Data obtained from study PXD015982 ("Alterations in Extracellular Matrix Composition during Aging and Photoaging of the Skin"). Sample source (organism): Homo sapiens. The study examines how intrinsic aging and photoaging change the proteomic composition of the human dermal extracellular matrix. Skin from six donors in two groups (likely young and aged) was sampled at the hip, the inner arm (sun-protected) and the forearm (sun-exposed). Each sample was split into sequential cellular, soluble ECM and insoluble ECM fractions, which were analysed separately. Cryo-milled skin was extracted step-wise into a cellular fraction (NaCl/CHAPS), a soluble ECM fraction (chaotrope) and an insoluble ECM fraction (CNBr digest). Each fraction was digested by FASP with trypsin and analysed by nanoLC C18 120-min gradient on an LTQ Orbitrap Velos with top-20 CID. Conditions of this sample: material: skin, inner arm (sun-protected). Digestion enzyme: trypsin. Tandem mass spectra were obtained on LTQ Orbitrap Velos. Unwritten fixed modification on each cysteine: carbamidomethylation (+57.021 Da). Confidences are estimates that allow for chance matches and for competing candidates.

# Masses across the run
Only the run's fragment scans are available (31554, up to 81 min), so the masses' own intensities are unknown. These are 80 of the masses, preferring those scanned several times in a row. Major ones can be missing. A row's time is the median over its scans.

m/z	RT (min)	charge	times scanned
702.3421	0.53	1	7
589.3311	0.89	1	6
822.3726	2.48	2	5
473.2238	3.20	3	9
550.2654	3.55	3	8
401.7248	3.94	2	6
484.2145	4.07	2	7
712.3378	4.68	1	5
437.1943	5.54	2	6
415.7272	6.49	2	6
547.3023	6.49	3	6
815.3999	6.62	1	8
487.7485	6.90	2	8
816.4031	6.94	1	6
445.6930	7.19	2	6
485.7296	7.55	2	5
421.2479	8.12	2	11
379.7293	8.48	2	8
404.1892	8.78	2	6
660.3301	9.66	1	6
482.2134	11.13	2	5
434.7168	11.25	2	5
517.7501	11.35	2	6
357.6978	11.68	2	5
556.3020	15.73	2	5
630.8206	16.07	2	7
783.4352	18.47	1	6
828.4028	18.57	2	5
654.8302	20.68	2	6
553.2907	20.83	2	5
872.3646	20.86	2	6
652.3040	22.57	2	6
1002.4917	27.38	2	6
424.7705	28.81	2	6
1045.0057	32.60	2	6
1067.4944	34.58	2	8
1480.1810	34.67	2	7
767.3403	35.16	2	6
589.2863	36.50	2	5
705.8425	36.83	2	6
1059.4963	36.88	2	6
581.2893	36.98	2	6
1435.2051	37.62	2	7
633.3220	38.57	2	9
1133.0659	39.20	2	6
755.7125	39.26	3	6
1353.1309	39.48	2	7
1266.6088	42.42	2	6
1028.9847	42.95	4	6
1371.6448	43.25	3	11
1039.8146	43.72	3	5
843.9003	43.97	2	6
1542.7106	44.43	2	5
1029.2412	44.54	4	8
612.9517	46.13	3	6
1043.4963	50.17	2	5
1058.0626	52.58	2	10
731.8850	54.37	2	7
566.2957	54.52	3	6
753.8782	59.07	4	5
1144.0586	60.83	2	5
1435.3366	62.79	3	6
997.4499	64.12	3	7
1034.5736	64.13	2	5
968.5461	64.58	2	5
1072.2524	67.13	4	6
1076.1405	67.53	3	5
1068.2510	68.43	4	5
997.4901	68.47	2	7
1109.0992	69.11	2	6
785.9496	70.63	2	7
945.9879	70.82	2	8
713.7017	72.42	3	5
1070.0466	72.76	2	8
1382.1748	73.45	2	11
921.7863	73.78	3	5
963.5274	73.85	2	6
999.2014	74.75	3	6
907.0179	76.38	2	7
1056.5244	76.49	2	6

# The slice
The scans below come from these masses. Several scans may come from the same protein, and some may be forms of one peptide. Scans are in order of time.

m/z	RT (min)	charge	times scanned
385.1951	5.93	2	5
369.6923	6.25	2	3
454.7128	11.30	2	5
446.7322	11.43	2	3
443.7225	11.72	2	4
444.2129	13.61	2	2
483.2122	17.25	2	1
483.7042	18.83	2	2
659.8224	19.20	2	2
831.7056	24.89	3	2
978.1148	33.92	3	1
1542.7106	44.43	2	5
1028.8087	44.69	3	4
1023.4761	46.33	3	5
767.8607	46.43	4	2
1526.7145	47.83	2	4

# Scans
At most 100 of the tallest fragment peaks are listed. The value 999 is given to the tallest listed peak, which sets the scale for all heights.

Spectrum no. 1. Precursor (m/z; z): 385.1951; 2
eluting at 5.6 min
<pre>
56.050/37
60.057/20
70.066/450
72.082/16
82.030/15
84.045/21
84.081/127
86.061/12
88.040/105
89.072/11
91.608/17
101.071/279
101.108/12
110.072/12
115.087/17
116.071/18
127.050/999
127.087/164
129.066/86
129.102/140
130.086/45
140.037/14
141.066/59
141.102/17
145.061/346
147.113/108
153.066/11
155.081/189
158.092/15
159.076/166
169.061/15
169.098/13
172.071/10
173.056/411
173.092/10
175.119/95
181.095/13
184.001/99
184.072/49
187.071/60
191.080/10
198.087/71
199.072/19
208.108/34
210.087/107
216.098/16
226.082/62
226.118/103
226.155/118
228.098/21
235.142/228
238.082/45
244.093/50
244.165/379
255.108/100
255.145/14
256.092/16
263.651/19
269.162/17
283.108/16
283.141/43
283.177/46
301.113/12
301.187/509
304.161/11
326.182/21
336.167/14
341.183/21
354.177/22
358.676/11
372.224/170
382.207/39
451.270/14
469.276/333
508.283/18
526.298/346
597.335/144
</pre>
Peak assignments:
| m/z | ion |
|---|---|
| 70.066 | immonium P |
| 84.081 | immonium K-NH3 |
| 88.040 | immonium D |
| 101.071 | int(AG-CO) |
| 101.108 | immonium K |
| 127.087 | int(GP-CO) |
| 129.066 | int(AG) |
| 129.102 | y1-H2O |
| 130.086 | y1-NH3 |
| 141.102 | int(PA-CO) |
| 145.061 | a2 |
| 147.113 | y1 |
| 155.081 | int(GP) |
| 159.076 | int(DA-CO) |
| 169.098 | int(PA) |
| 173.056 | b2 |
| 187.071 | int(DA) |
| 216.098 | a3 |
| 226.082 | b3-H2O |
| 226.118 | int(AGP) |
| 226.155 | y2-H2O |
| 235.142 | y5 2+ |
| 244.093 | b3 |
| 244.165 | y2 |
| 263.651 | y6 2+ |
| 283.141 | int(GPAG) |
| 283.177 | y3-H2O |
| 301.113 | b4 |
| 301.187 | y3 |
| 372.224 | y4 |
| 469.276 | y5 |
| 526.298 | y6 |
| 597.335 | y7 |
Possible peptides:
  GDAGPAGPK	0.99
From: Collagen alpha-1(I) chain (COL1A1, P02452)

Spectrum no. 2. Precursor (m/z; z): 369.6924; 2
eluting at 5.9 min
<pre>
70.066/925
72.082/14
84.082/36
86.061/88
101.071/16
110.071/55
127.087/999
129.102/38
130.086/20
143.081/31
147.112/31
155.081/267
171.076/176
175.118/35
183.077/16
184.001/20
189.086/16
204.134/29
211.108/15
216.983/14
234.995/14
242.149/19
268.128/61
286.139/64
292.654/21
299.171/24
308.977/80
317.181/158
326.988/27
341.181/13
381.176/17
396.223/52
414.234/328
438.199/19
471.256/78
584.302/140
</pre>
Peak assignments:
| m/z | ion |
|---|---|
| 70.066 | immonium P |
| 84.082 | immonium K-NH3 |
| 127.087 | a2 |
| 129.102 | y1-H2O |
| 130.086 | y1-NH3 |
| 143.081 | int(P(ox)G-CO) |
| 147.112 | y1 |
| 155.081 | b2 |
| 171.076 | int(P(ox)G) |
| 204.134 | y2 |
| 211.108 | int(PP(ox)) |
| 268.128 | b3 |
| 292.654 | y6 2+ |
| 299.171 | y3-H2O |
| 317.181 | y3 |
| 341.181 | y7 2+ |
| 381.176 | int(P(ox)GPP(ox)) |
| 396.223 | y4-H2O |
| 414.234 | y4 |
| 438.199 | int(P(ox)GPP(ox)G) |
| 471.256 | y5 |
| 584.302 | y6 |
Possible peptides:
  GPP(ox)GPP(ox)GK	0.75
From: Collagen alpha-1(I) chain (COL1A1, P02452) (or a close relative), if the peptide is right

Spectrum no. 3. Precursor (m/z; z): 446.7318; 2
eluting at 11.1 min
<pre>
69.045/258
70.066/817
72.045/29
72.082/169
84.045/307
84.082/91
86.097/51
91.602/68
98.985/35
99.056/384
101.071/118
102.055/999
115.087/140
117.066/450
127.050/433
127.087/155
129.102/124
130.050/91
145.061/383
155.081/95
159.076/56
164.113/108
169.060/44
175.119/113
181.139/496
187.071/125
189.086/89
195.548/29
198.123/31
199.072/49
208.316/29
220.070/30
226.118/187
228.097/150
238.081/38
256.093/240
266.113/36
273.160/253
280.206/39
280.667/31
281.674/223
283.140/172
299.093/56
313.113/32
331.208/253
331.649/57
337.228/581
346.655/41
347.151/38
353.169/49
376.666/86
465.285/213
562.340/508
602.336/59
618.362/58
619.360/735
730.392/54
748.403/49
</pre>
Peak assignments:
| m/z | ion |
|---|---|
| 70.066 | immonium P |
| 72.082 | immonium V |
| 84.045 | immonium E-H2O |
| 101.071 | immonium Q |
| 102.055 | immonium E |
| 117.066 | a2 |
| 127.050 | b2-H2O |
| 127.087 | int(GP-CO) |
| 145.061 | b2 |
| 155.081 | int(GP) |
| 159.076 | int(EG-CO) |
| 164.113 | y1-NH3 |
| 169.060 | int(EG-H2O) |
| 181.139 | y1 |
| 187.071 | int(EG) |
| 198.123 | int(PQ-CO) |
| 226.118 | int(PQ) |
| 256.093 | b3-H2O |
| 273.160 | y5-NH3 2+ |
| 280.206 | y2 |
| 281.674 | y5 2+ |
| 283.140 | int(GPQ) |
| 313.113 | b4-H2O |
| 337.228 | y3 |
| 465.285 | y4 |
| 562.340 | y5 |
| 602.336 | y6-NH3 |
| 619.360 | y6 |
| 730.392 | y7-H2O |
| 748.403 | y7 |
Possible peptides:
  GSEGPQGVR(+6)	0.99
From: Collagen alpha-1(I) chain (COL1A1, P02452)

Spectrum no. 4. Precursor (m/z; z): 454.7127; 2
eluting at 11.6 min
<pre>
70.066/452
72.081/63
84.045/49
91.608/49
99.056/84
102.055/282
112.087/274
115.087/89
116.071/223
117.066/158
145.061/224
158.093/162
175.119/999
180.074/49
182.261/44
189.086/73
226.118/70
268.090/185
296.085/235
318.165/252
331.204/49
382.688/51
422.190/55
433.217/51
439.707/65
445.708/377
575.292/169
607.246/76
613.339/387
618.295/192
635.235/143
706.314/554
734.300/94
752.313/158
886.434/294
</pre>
Peak assignments:
| m/z | ion |
|---|---|
| 70.066 | immonium P |
| 72.081 | immonium V |
| 84.045 | immonium Q-NH3 |
| 112.087 | immonium R-NH3 |
| 117.066 | a2 |
| 145.061 | b2 |
| 158.093 | y1-NH3 |
| 175.119 | y1 |
| 226.118 | int(PQ) |
| 268.090 | a3 |
| 296.085 | b3 |
| 331.204 | y3 |
| 382.688 | y7 2+ |
| 445.708 | precursor-H2O 2+ |
| 607.246 | a7 |
| 613.339 | y6 |
| 635.235 | b7 |
| 706.314 | a8 |
| 734.300 | b8 |
Possible peptides:
  GSEGPQGVR + a sodium ion in place of a proton (+21.982 Da) (site open)	0.90
From: Collagen alpha-1(I) chain (COL1A1, P02452)

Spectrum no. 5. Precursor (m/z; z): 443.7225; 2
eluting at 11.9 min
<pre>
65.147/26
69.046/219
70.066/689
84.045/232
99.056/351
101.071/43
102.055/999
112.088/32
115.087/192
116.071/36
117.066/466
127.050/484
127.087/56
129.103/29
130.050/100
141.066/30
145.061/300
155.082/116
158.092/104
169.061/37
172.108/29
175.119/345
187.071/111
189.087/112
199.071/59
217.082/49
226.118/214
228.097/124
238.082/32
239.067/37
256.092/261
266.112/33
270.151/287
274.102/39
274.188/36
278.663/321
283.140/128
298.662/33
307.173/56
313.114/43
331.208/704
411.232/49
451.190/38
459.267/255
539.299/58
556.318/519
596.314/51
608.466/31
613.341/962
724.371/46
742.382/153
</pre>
Against scan 3, this peptide measures about 6.02 Da lighter. The peaks in common include scan 3's b2. Shifted by that mass: scan 3's y1 to 175.119, y2 to 274.188, y3 to 331.208, y4 to 459.267, y5 to 556.318.
Peak assignments:
| m/z | ion |
|---|---|
| 70.066 | immonium P |
| 84.045 | immonium E-H2O |
| 101.071 | immonium Q |
| 102.055 | immonium E |
| 112.088 | immonium R-NH3 |
| 117.066 | a2 |
| 127.050 | b2-H2O |
| 127.087 | int(GP-CO) |
| 145.061 | b2 |
| 155.082 | int(GP) |
| 158.092 | y1-NH3 |
| 169.061 | int(EG-H2O) |
| 175.119 | y1 |
| 187.071 | int(EG) |
| 189.087 | int(SE-CO) |
| 199.071 | int(SE-H2O) |
| 217.082 | int(SE) |
| 226.118 | int(PQ) |
| 256.092 | b3-H2O |
| 270.151 | y5-NH3 2+ |
| 274.102 | b3 |
| 274.188 | y2 |
| 278.663 | y5 2+ |
| 283.140 | int(GPQ) |
| 298.662 | y6-NH3 2+ |
| 307.173 | y6 2+ |
| 313.114 | b4-H2O |
| 331.208 | y3 |
| 459.267 | y4 |
| 539.299 | y5-NH3 |
| 556.318 | y5 |
| 596.314 | y6-NH3 |
| 613.341 | y6 |
| 724.371 | y7-H2O |
| 742.382 | y7 |
Possible peptides:
  GSEGPQGVR	0.99
From: Collagen alpha-1(I) chain (COL1A1, P02452)

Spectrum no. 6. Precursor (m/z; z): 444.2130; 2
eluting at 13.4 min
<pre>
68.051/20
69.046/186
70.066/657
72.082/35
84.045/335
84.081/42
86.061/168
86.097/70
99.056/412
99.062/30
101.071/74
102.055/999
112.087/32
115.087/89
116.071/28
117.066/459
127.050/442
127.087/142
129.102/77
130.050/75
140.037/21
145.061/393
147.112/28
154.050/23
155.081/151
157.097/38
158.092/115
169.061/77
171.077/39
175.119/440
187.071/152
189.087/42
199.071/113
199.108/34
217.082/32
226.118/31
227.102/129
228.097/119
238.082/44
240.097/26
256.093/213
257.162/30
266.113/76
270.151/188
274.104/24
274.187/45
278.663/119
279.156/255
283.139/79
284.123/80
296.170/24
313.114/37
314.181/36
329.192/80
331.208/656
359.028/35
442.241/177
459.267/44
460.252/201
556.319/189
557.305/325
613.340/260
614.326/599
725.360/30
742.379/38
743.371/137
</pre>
Relative to scan 5, this peptide measures about 0.98 Da heavier. The peaks in common include that scan's b2, b3, y1, y2 and y3. Moved by the same mass, divided by the ion's charge: scan 5's y4 to 460.252, y5 to 557.305, y5 2+ to 279.156, y6 to 614.326, y7 to 743.371.
Peak assignments:
| m/z | ion |
|---|---|
| 70.066 | immonium P |
| 72.082 | immonium V |
| 84.045 | immonium E-H2O |
| 102.055 | immonium E |
| 112.087 | immonium R-NH3 |
| 117.066 | a2 |
| 127.050 | b2-H2O |
| 127.087 | int(GP-CO) |
| 129.102 | int(GV-CO) |
| 145.061 | b2 |
| 155.081 | int(GP) |
| 157.097 | int(GV) |
| 158.092 | y1-NH3 |
| 169.061 | int(EG-H2O) |
| 175.119 | y1 |
| 187.071 | int(EG) |
| 189.087 | int(SE-CO) |
| 199.071 | int(SE-H2O) |
| 199.108 | int(PQ(deam)-CO) |
| 217.082 | int(SE) |
| 227.102 | int(PQ(deam)) |
| 256.093 | b3-H2O |
| 257.162 | y2-NH3 |
| 266.113 | int(EGP-H2O) |
| 274.104 | b3 |
| 274.187 | y2 |
| 279.156 | y5 2+ |
| 284.123 | int(EGP) |
| 313.114 | b4-H2O |
| 314.181 | y3-NH3 |
| 331.208 | y3 |
| 442.241 | y4-H2O |
| 460.252 | y4 |
| 557.305 | y5 |
| 614.326 | y6 |
| 725.360 | y7-H2O |
| 743.371 | y7 |
Possible peptides:
  GSEGPQ(deam)GVR	0.95
From: Collagen alpha-1(I) chain (COL1A1, P02452)

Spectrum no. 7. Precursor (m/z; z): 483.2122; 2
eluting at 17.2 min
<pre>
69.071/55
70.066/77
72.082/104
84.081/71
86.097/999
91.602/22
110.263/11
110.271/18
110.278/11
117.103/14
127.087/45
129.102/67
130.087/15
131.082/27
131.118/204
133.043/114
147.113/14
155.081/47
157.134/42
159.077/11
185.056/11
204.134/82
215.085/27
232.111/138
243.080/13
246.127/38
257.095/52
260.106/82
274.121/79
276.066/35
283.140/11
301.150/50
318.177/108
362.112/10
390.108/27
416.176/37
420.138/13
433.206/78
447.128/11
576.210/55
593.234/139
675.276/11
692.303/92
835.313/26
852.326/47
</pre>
Peak assignments:
| m/z | ion |
|---|---|
| 72.082 | immonium V |
| 84.081 | immonium K-NH3 |
| 86.097 | immonium L/I |
| 129.102 | y1-H2O |
| 130.087 | y1-NH3 |
| 133.043 | immonium C(cam) |
| 147.113 | y1 |
| 204.134 | y2 |
| 232.111 | int(CV-CO) |
| 246.127 | a2 |
| 260.106 | int(CV) |
| 274.121 | b2 |
| 276.066 | int(CD) |
| 301.150 | y3-NH3 |
| 318.177 | y3 |
| 390.108 | int(CDN) |
| 416.176 | y4-NH3 |
| 420.138 | int(CVC) |
| 433.206 | y4 |
| 447.128 | int(CDNG) |
| 576.210 | y5-NH3 |
| 593.234 | y5 |
| 675.276 | y6-NH3 |
| 692.303 | y6 |
| 835.313 | y7-NH3 |
| 852.326 | y7 |
Possible peptides:
  ICVCDNGK	0.99
From: Collagen alpha-1(I) chain (COL1A1, P02452)

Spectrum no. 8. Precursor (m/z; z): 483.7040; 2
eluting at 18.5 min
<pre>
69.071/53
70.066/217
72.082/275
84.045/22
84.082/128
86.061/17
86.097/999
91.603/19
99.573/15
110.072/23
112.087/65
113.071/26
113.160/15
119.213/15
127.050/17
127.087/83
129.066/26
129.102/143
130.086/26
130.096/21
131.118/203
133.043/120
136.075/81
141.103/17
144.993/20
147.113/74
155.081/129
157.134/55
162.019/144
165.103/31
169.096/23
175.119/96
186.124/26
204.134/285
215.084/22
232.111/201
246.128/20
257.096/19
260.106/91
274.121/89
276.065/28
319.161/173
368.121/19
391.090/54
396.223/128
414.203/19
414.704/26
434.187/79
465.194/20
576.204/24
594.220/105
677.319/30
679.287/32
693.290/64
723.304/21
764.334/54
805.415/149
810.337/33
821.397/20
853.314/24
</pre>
Against scan 7, the neutral mass is about 0.98 Da heavier. Shared peaks include scan 7's b2, y1 and y2. Shifted by that mass: scan 7's y3 to 319.161, y4 to 434.187, y5 to 594.220, y6 to 693.290, y7 to 853.314.
Peak assignments:
| m/z | ion |
|---|---|
| 72.082 | immonium V |
| 84.082 | immonium K-NH3 |
| 86.097 | immonium L/I |
| 129.102 | y1-H2O |
| 130.086 | y1-NH3 |
| 133.043 | immonium C(cam) |
| 147.113 | y1 |
| 186.124 | y2-H2O |
| 204.134 | y2 |
| 232.111 | int(CV-CO) |
| 246.128 | a2 |
| 260.106 | int(CV) |
| 274.121 | b2 |
| 276.065 | int(CD) |
| 319.161 | y3 |
| 391.090 | int(CDN(deam)) |
| 434.187 | y4 |
| 576.204 | y5-H2O |
| 594.220 | y5 |
| 693.290 | y6 |
| 853.314 | y7 |
Possible peptides:
  ICVCDN(deam)GK	0.99
From: Collagen alpha-1(I) chain (COL1A1, P02452)

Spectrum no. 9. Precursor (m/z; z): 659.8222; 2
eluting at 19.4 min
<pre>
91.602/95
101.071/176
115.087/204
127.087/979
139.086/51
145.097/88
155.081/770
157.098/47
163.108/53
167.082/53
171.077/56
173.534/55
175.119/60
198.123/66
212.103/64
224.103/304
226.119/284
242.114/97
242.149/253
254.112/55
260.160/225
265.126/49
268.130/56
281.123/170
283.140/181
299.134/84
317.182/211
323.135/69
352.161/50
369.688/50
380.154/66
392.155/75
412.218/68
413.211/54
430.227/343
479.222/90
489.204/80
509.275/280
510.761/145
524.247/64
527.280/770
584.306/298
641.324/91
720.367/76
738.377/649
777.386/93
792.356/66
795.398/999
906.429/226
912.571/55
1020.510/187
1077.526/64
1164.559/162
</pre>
Peak assignments:
| m/z | ion |
|---|---|
| 101.071 | immonium Q |
| 127.087 | a2 |
| 155.081 | b2 |
| 171.077 | int(P(ox)G) |
| 198.123 | int(PQ-CO) |
| 212.103 | int(GPG) |
| 224.103 | b3-H2O |
| 226.119 | int(PQ) |
| 242.114 | b3 |
| 242.149 | y2-H2O |
| 260.160 | y2 |
| 268.130 | int(GPP(ox)) |
| 281.123 | b4-H2O |
| 283.140 | int(GPQ) |
| 299.134 | b4 |
| 317.182 | y3 |
| 369.688 | y8 2+ |
| 412.218 | y4-H2O |
| 430.227 | y4 |
| 479.222 | int(PGGPP(ox)G) |
| 510.761 | y11 2+ |
| 524.247 | b6 |
| 527.280 | y5 |
| 584.306 | y6 |
| 641.324 | y7 |
| 738.377 | y8 |
| 792.356 | b10 |
| 795.398 | y9 |
| 906.429 | y10-NH3 |
| 1020.510 | y11 |
| 1077.526 | y12 |
| 1164.559 | y13 |
Possible peptides:
  GPSGPQGPGGPP(ox)GP(ox)K	0.75
From: Collagen alpha-1(I) chain (COL1A1, P02452), if the peptide is right

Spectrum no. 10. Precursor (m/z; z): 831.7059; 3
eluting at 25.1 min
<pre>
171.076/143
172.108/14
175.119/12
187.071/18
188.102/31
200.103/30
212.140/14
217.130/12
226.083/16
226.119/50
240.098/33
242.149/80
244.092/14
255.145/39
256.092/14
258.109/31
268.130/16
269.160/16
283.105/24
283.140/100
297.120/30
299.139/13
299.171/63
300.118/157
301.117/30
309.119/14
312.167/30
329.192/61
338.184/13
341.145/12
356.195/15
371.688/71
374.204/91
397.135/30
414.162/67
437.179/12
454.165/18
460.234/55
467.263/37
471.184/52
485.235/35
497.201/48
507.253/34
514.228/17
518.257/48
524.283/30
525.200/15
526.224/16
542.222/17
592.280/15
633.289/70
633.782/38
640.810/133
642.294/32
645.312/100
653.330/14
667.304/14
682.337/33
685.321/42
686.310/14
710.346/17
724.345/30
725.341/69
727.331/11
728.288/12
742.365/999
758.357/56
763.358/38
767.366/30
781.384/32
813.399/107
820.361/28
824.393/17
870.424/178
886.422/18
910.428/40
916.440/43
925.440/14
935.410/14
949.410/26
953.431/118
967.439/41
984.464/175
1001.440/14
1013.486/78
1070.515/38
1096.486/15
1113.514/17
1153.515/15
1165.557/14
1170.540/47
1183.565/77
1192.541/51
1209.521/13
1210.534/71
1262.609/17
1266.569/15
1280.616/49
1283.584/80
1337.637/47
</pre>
Peak assignments:
| m/z | ion |
|---|---|
| 171.076 | int(GP(ox)) |
| 175.119 | y1 |
| 187.071 | int(DA) |
| 226.083 | b3-H2O |
| 226.119 | int(AGP) |
| 240.098 | int(P(ox)GS-H2O) |
| 244.092 | b3 |
| 255.145 | y2-NH3 |
| 258.109 | int(P(ox)GS) |
| 283.105 | b4-H2O |
| 283.140 | int(PGQ) |
| 300.118 | int(GEP(ox)) |
| 301.117 | b4 |
| 312.167 | y3-NH3 |
| 329.192 | y3 |
| 371.688 | y7 2+ |
| 414.162 | b5 |
| 460.234 | y4 |
| 467.263 | int(P(ox)AGPK) |
| 471.184 | int(P(ox)GENG) |
| 514.228 | a7 |
| 524.283 | int(P(ox)AGPKG) |
| 542.222 | b7 |
| 633.289 | y13-H2O 2+ |
| 633.782 | y13-NH3 2+ |
| 642.294 | y13 2+ |
| 645.312 | y6 |
| 725.341 | y7-NH3 |
| 742.365 | y7 |
| 767.366 | b9 |
| 813.399 | y8 |
| 824.393 | b10 |
| 870.424 | y9 |
| 925.440 | a11 |
| 935.410 | b11-H2O |
| 953.431 | b11 |
| 967.439 | y10-NH3 |
| 984.464 | y10 |
| 1096.486 | y11-NH3 |
| 1113.514 | y11 |
| 1153.515 | y12-NH3 |
| 1170.540 | y12 |
| 1192.541 | b14-H2O |
| 1210.534 | b14 |
| 1266.569 | y13-NH3 |
| 1283.584 | y13 |
Possible peptides:
  GDAGP(ox)AGPKGEP(ox)GSP(ox)GENGAPGQMGPR	0.65
  GDAGPAGP(ox)KGEP(ox)GSP(ox)GENGAPGQMGPR	0.05
Positional isomers that this scan does not fully resolve.
From: Collagen alpha-1(I) chain (COL1A1, P02452), if the peptide is right

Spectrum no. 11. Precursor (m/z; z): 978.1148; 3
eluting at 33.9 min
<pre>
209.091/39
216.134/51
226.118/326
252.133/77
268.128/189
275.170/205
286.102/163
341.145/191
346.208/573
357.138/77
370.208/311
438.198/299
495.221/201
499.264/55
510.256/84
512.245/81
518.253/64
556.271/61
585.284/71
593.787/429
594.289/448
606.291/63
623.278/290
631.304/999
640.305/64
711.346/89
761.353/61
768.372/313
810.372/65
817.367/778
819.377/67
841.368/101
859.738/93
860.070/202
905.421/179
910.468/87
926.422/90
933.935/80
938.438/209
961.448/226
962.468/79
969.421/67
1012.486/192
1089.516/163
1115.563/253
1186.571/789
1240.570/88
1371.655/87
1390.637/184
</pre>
Peak assignments:
| m/z | ion |
|---|---|
| 226.118 | int(GPA) |
| 252.133 | int(PGP) |
| 268.128 | int(GPP(ox)) |
| 275.170 | y3 |
| 286.102 | int(P(ox)GD) |
| 341.145 | b4 |
| 346.208 | y4 |
| 357.138 | int(P(ox)GAD) |
| 370.208 | int(P(ox)GAK) |
| 438.198 | b5 |
| 518.253 | y6 |
| 556.271 | int(P(ox)GAKGE) |
| 593.787 | y13 2+ |
| 594.289 | y13 2+ isotope |
| 631.304 | y7 |
| 817.367 | y9 |
| 1186.571 | y13 |
| 1371.655 | y15 |
Possible peptides:
  GEPGPP(ox)GPAGFAGPP(ox)GADGQP(ox)GAKGEP(ox)GDAGAK	0.25
From: Collagen alpha-1(I) chain (COL1A1, P02452), if the peptide is right

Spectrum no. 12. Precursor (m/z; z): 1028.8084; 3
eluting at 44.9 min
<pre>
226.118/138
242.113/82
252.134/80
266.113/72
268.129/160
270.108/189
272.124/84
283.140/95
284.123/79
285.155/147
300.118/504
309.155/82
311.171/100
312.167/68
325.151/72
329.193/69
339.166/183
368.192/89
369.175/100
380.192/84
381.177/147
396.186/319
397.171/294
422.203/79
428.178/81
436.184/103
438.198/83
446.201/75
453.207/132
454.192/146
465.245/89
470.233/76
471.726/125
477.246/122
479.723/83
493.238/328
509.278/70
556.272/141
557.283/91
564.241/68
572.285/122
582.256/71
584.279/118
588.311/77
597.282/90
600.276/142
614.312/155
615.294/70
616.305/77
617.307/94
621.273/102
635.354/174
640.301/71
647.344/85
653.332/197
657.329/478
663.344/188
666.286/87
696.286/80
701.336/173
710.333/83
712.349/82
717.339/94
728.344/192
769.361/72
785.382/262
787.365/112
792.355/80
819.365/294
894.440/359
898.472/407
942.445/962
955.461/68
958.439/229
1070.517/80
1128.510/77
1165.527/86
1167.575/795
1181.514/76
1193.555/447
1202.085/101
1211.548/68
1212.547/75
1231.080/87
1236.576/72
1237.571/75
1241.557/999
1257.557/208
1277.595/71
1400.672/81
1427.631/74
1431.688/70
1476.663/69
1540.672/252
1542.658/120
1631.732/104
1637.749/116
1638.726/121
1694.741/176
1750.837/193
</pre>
Peak assignments:
| m/z | ion |
|---|---|
| 226.118 | int(PGA) |
| 242.113 | int(GAP(ox)) |
| 252.134 | int(GPP) |
| 268.129 | int(P(ox)GP) |
| 283.140 | int(GPQ) |
| 300.118 | int(P(ox)GE) |
| 309.155 | int(GPPG) |
| 312.167 | y3-NH3 |
| 325.151 | int(GPP(ox)G) |
| 329.193 | y3 |
| 339.166 | int(PGAP(ox)) |
| 396.186 | int(P(ox)GPQ) |
| 397.171 | int(PP(ox)GE) |
| 422.203 | int(P(ox)GPPG) |
| 453.207 | int(P(ox)GPQG) |
| 471.726 | y10 2+ |
| 493.238 | int(P(ox)GPPGA) |
| 557.283 | y5 |
| 597.282 | y6-NH3 |
| 600.276 | int(P(ox)GPQGF) |
| 614.312 | y6 |
| 621.273 | y13 2+ |
| 635.354 | a8 |
| 663.344 | b8 |
| 701.336 | y7 |
| 819.365 | y17 2+ |
| 942.445 | y10 |
| 1128.510 | y12 |
| 1211.548 | y25 2+ |
| 1241.557 | y13 |
| 1427.631 | y15 |
| 1540.672 | y16 |
| 1694.741 | y18 |
Possible peptides:
  GLP(ox)GPPGAP(ox)GPQGFQGPP(ox)GEP(ox)GEP(ox)GASGPMGPR	0.15
  GLPGPP(ox)GAP(ox)GPQGFQGPP(ox)GEP(ox)GEP(ox)GASGPMGPR	0.15
Positional isomers that this scan does not fully resolve.
From: Collagen alpha-1(I) chain (COL1A1, P02452), if the peptide is right

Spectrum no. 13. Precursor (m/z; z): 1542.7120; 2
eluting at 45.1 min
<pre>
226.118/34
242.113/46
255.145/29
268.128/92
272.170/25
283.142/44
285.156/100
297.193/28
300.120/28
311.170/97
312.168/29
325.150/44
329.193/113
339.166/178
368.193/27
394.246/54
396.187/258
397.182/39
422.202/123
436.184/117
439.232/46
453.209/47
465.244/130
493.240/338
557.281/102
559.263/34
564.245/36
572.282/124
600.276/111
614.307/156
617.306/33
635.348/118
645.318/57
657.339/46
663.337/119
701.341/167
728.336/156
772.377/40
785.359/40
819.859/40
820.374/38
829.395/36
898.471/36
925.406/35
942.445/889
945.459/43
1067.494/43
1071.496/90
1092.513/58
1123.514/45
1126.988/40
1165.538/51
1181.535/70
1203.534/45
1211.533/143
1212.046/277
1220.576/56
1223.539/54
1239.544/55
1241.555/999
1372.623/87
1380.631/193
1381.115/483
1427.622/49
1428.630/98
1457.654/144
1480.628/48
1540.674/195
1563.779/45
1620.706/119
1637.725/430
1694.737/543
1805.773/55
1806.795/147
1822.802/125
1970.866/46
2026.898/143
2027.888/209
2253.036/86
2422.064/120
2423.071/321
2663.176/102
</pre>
Peak assignments:
| m/z | ion |
|---|---|
| 226.118 | int(PQ) |
| 242.113 | int(P(ox)GA) |
| 255.145 | y2-NH3 |
| 268.128 | int(GPP(ox)) |
| 272.170 | y2 |
| 283.142 | int(GPQ) |
| 300.120 | int(P(ox)GE) |
| 312.168 | y3-NH3 |
| 325.150 | int(GPP(ox)G) |
| 329.193 | y3 |
| 339.166 | int(PP(ox)GA) |
| 396.187 | int(P(ox)GPQ) |
| 422.202 | int(PGPP(ox)G) |
| 453.209 | int(P(ox)GPQG) |
| 493.240 | int(PGPP(ox)GA) |
| 557.281 | y5 |
| 600.276 | int(P(ox)GPQGF) |
| 614.307 | y6 |
| 635.348 | a8 |
| 663.337 | b8 |
| 701.341 | y7 |
| 772.377 | y8 |
| 829.395 | y9 |
| 925.406 | y10-NH3 |
| 942.445 | y10 |
| 1071.496 | y11 |
| 1211.533 | y25 2+ |
| 1223.539 | y13-H2O |
| 1241.555 | y13 |
| 1380.631 | y29 2+ |
| 1427.622 | y15 |
| 1457.654 | y31 2+ |
| 1540.674 | y16 |
| 1620.706 | y17-NH3 |
| 1637.725 | y17 |
| 1694.737 | y18 |
| 1805.773 | y19-NH3 |
| 1822.802 | y19 |
| 2026.898 | y21 |
| 2027.888 | y21 isotope |
| 2422.064 | y25 |
| 2423.071 | y25 isotope |
| 2663.176 | y28 |
Possible peptides:
  GLPGPP(ox)GAP(ox)GPQGFQGPP(ox)GEP(ox)GEP(ox)GASGPMGPR	0.55
  GLP(ox)GPPGAP(ox)GPQGFQGPP(ox)GEP(ox)GEP(ox)GASGPMGPR	0.10
Positional isomers that this scan does not fully resolve.
From: Collagen alpha-1(I) chain (COL1A1, P02452), if the peptide is right

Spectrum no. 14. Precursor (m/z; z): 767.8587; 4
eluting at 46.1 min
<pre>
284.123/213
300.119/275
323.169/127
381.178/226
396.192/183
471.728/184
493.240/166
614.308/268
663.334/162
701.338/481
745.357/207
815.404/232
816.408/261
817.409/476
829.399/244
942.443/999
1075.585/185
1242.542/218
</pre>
Peak assignments: no ion series assigned
Possible peptides: no confident match

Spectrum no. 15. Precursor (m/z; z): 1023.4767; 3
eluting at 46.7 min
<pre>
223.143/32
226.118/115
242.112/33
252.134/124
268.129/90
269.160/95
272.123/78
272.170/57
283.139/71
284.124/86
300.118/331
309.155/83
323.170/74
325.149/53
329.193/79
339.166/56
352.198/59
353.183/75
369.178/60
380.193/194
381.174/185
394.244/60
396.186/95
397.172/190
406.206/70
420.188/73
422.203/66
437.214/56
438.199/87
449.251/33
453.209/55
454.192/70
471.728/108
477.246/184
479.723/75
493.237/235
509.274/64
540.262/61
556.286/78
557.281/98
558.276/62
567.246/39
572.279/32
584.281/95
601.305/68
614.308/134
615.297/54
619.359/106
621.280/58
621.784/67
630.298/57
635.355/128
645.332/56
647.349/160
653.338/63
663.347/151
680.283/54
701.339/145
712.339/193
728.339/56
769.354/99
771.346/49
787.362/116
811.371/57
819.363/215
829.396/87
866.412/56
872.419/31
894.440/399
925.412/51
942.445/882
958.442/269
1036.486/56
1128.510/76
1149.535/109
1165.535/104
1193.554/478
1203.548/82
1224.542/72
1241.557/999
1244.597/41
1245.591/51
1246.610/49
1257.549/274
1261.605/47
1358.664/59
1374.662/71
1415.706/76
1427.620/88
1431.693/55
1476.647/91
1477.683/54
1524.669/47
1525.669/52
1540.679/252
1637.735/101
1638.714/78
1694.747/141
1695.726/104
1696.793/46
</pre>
Peak assignments:
| m/z | ion |
|---|---|
| 226.118 | int(PGA) |
| 242.112 | int(P(ox)GA) |
| 252.134 | int(GPP) |
| 268.129 | int(P(ox)GP) |
| 272.170 | y2 |
| 283.139 | int(GPQ) |
| 300.118 | int(P(ox)GE) |
| 309.155 | int(GPPG) |
| 323.170 | b4-H2O |
| 325.149 | int(GPP(ox)G) |
| 329.193 | y3 |
| 380.193 | int(PGPQ) |
| 396.186 | int(QGPP(ox)) |
| 397.172 | int(PP(ox)GE) |
| 422.203 | int(P(ox)GPPG) |
| 437.214 | int(PGPQG) |
| 471.728 | y10 2+ |
| 477.246 | int(PPGAPG) |
| 493.237 | int(P(ox)GPPGA) |
| 540.262 | y5-NH3 |
| 557.281 | y5 |
| 584.281 | int(PGPQGF) |
| 614.308 | y6 |
| 621.280 | y13 2+ |
| 621.784 | y13 2+ isotope |
| 645.332 | b8-H2O |
| 663.347 | b8 |
| 701.339 | y7 |
| 819.363 | y17 2+ |
| 829.396 | y9 |
| 925.412 | y10-NH3 |
| 942.445 | y10 |
| 1128.510 | y12 |
| 1203.548 | y25 2+ |
| 1224.542 | y13-NH3 |
| 1241.557 | y13 |
| 1246.610 | b14 |
| 1374.662 | b15 |
| 1427.620 | y15 |
| 1431.693 | b16 |
| 1540.679 | y16 |
| 1637.735 | y17 |
| 1694.747 | y18 |
Possible peptides:
  GLP(ox)GPPGAPGPQGFQGPP(ox)GEP(ox)GEP(ox)GASGPMGPR	0.30
  GLPGPP(ox)GAPGPQGFQGPP(ox)GEP(ox)GEP(ox)GASGPMGPR	0.05
Positional isomers that this scan does not fully resolve.
From: Collagen alpha-1(I) chain (COL1A1, P02452), if the peptide is right

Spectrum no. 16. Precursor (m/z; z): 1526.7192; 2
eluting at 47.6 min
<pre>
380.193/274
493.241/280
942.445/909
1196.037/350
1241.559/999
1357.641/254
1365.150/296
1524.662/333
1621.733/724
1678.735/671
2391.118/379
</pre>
Peak assignments:
| m/z | ion |
|---|---|
| 380.193 | int(PGPQ) |
| 493.241 | int(P(ox)GPPGA) |
| 942.445 | y10 |
| 1241.559 | y13 |
| 1357.641 | b15-NH3 |
| 1524.662 | y16 |
| 1621.733 | y17 |
| 1678.735 | y18 |
Possible peptides:
  GLP(ox)GPPGAPGPQGFQGPPGEP(ox)GEP(ox)GASGPMGPR	0.25
From: Collagen alpha-1(I) chain (COL1A1, P02452), if the peptide is right

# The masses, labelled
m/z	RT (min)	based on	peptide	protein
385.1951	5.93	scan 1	GDAGPAGPK	COL1A1
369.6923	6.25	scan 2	GPP(ox)GPP(ox)GK (uncertain)	COL1A1 (or a close relative), if the peptide is right
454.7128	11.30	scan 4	GSEGPQGVR with a sodium ion in place of a proton (+21.982 Da); the site is not settled	COL1A1
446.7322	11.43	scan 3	GSEGPQGVR(+6)	COL1A1
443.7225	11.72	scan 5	GSEGPQGVR	COL1A1
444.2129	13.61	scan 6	GSEGPQ(deam)GVR	COL1A1
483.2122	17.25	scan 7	ICVCDNGK	COL1A1
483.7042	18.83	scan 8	ICVCDN(deam)GK	COL1A1
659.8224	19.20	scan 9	GPSGPQGPGGPP(ox)GP(ox)K (uncertain)	COL1A1, if the peptide is right
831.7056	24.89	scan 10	GDAGP(ox)AGPKGEP(ox)GSP(ox)GENGAPGQMGPR (uncertain)	COL1A1, if the peptide is right
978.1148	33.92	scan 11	GEPGPP(ox)GPAGFAGPP(ox)GADGQP(ox)GAKGEP(ox)GDAGAK (only a guess)	COL1A1, if the peptide is right
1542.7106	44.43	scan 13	GLPGPP(ox)GAP(ox)GPQGFQGPP(ox)GEP(ox)GEP(ox)GASGPMGPR (uncertain)	COL1A1, if the peptide is right
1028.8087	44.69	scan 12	GLP(ox)GPPGAP(ox)GPQGFQGPP(ox)GEP(ox)GEP(ox)GASGPMGPR (only a guess)	COL1A1, if the peptide is right
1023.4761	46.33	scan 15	GLP(ox)GPPGAPGPQGFQGPP(ox)GEP(ox)GEP(ox)GASGPMGPR (only a guess)	COL1A1, if the peptide is right
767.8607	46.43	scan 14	unassigned	-
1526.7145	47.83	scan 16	GLP(ox)GPPGAPGPQGFQGPPGEP(ox)GEP(ox)GASGPMGPR (only a guess)	COL1A1, if the peptide is right

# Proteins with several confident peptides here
- Scans 1, 3, 4, 5, 6, 7 and 8: 3 peptides of Collagen alpha-1(I) chain (COL1A1, P02452). These scans cover residues 60-67, 278-286 and 362-370 of its 1464 residues. Scans 2, 9, 10, 11, 12, 13, 15 and 16 may belong here too.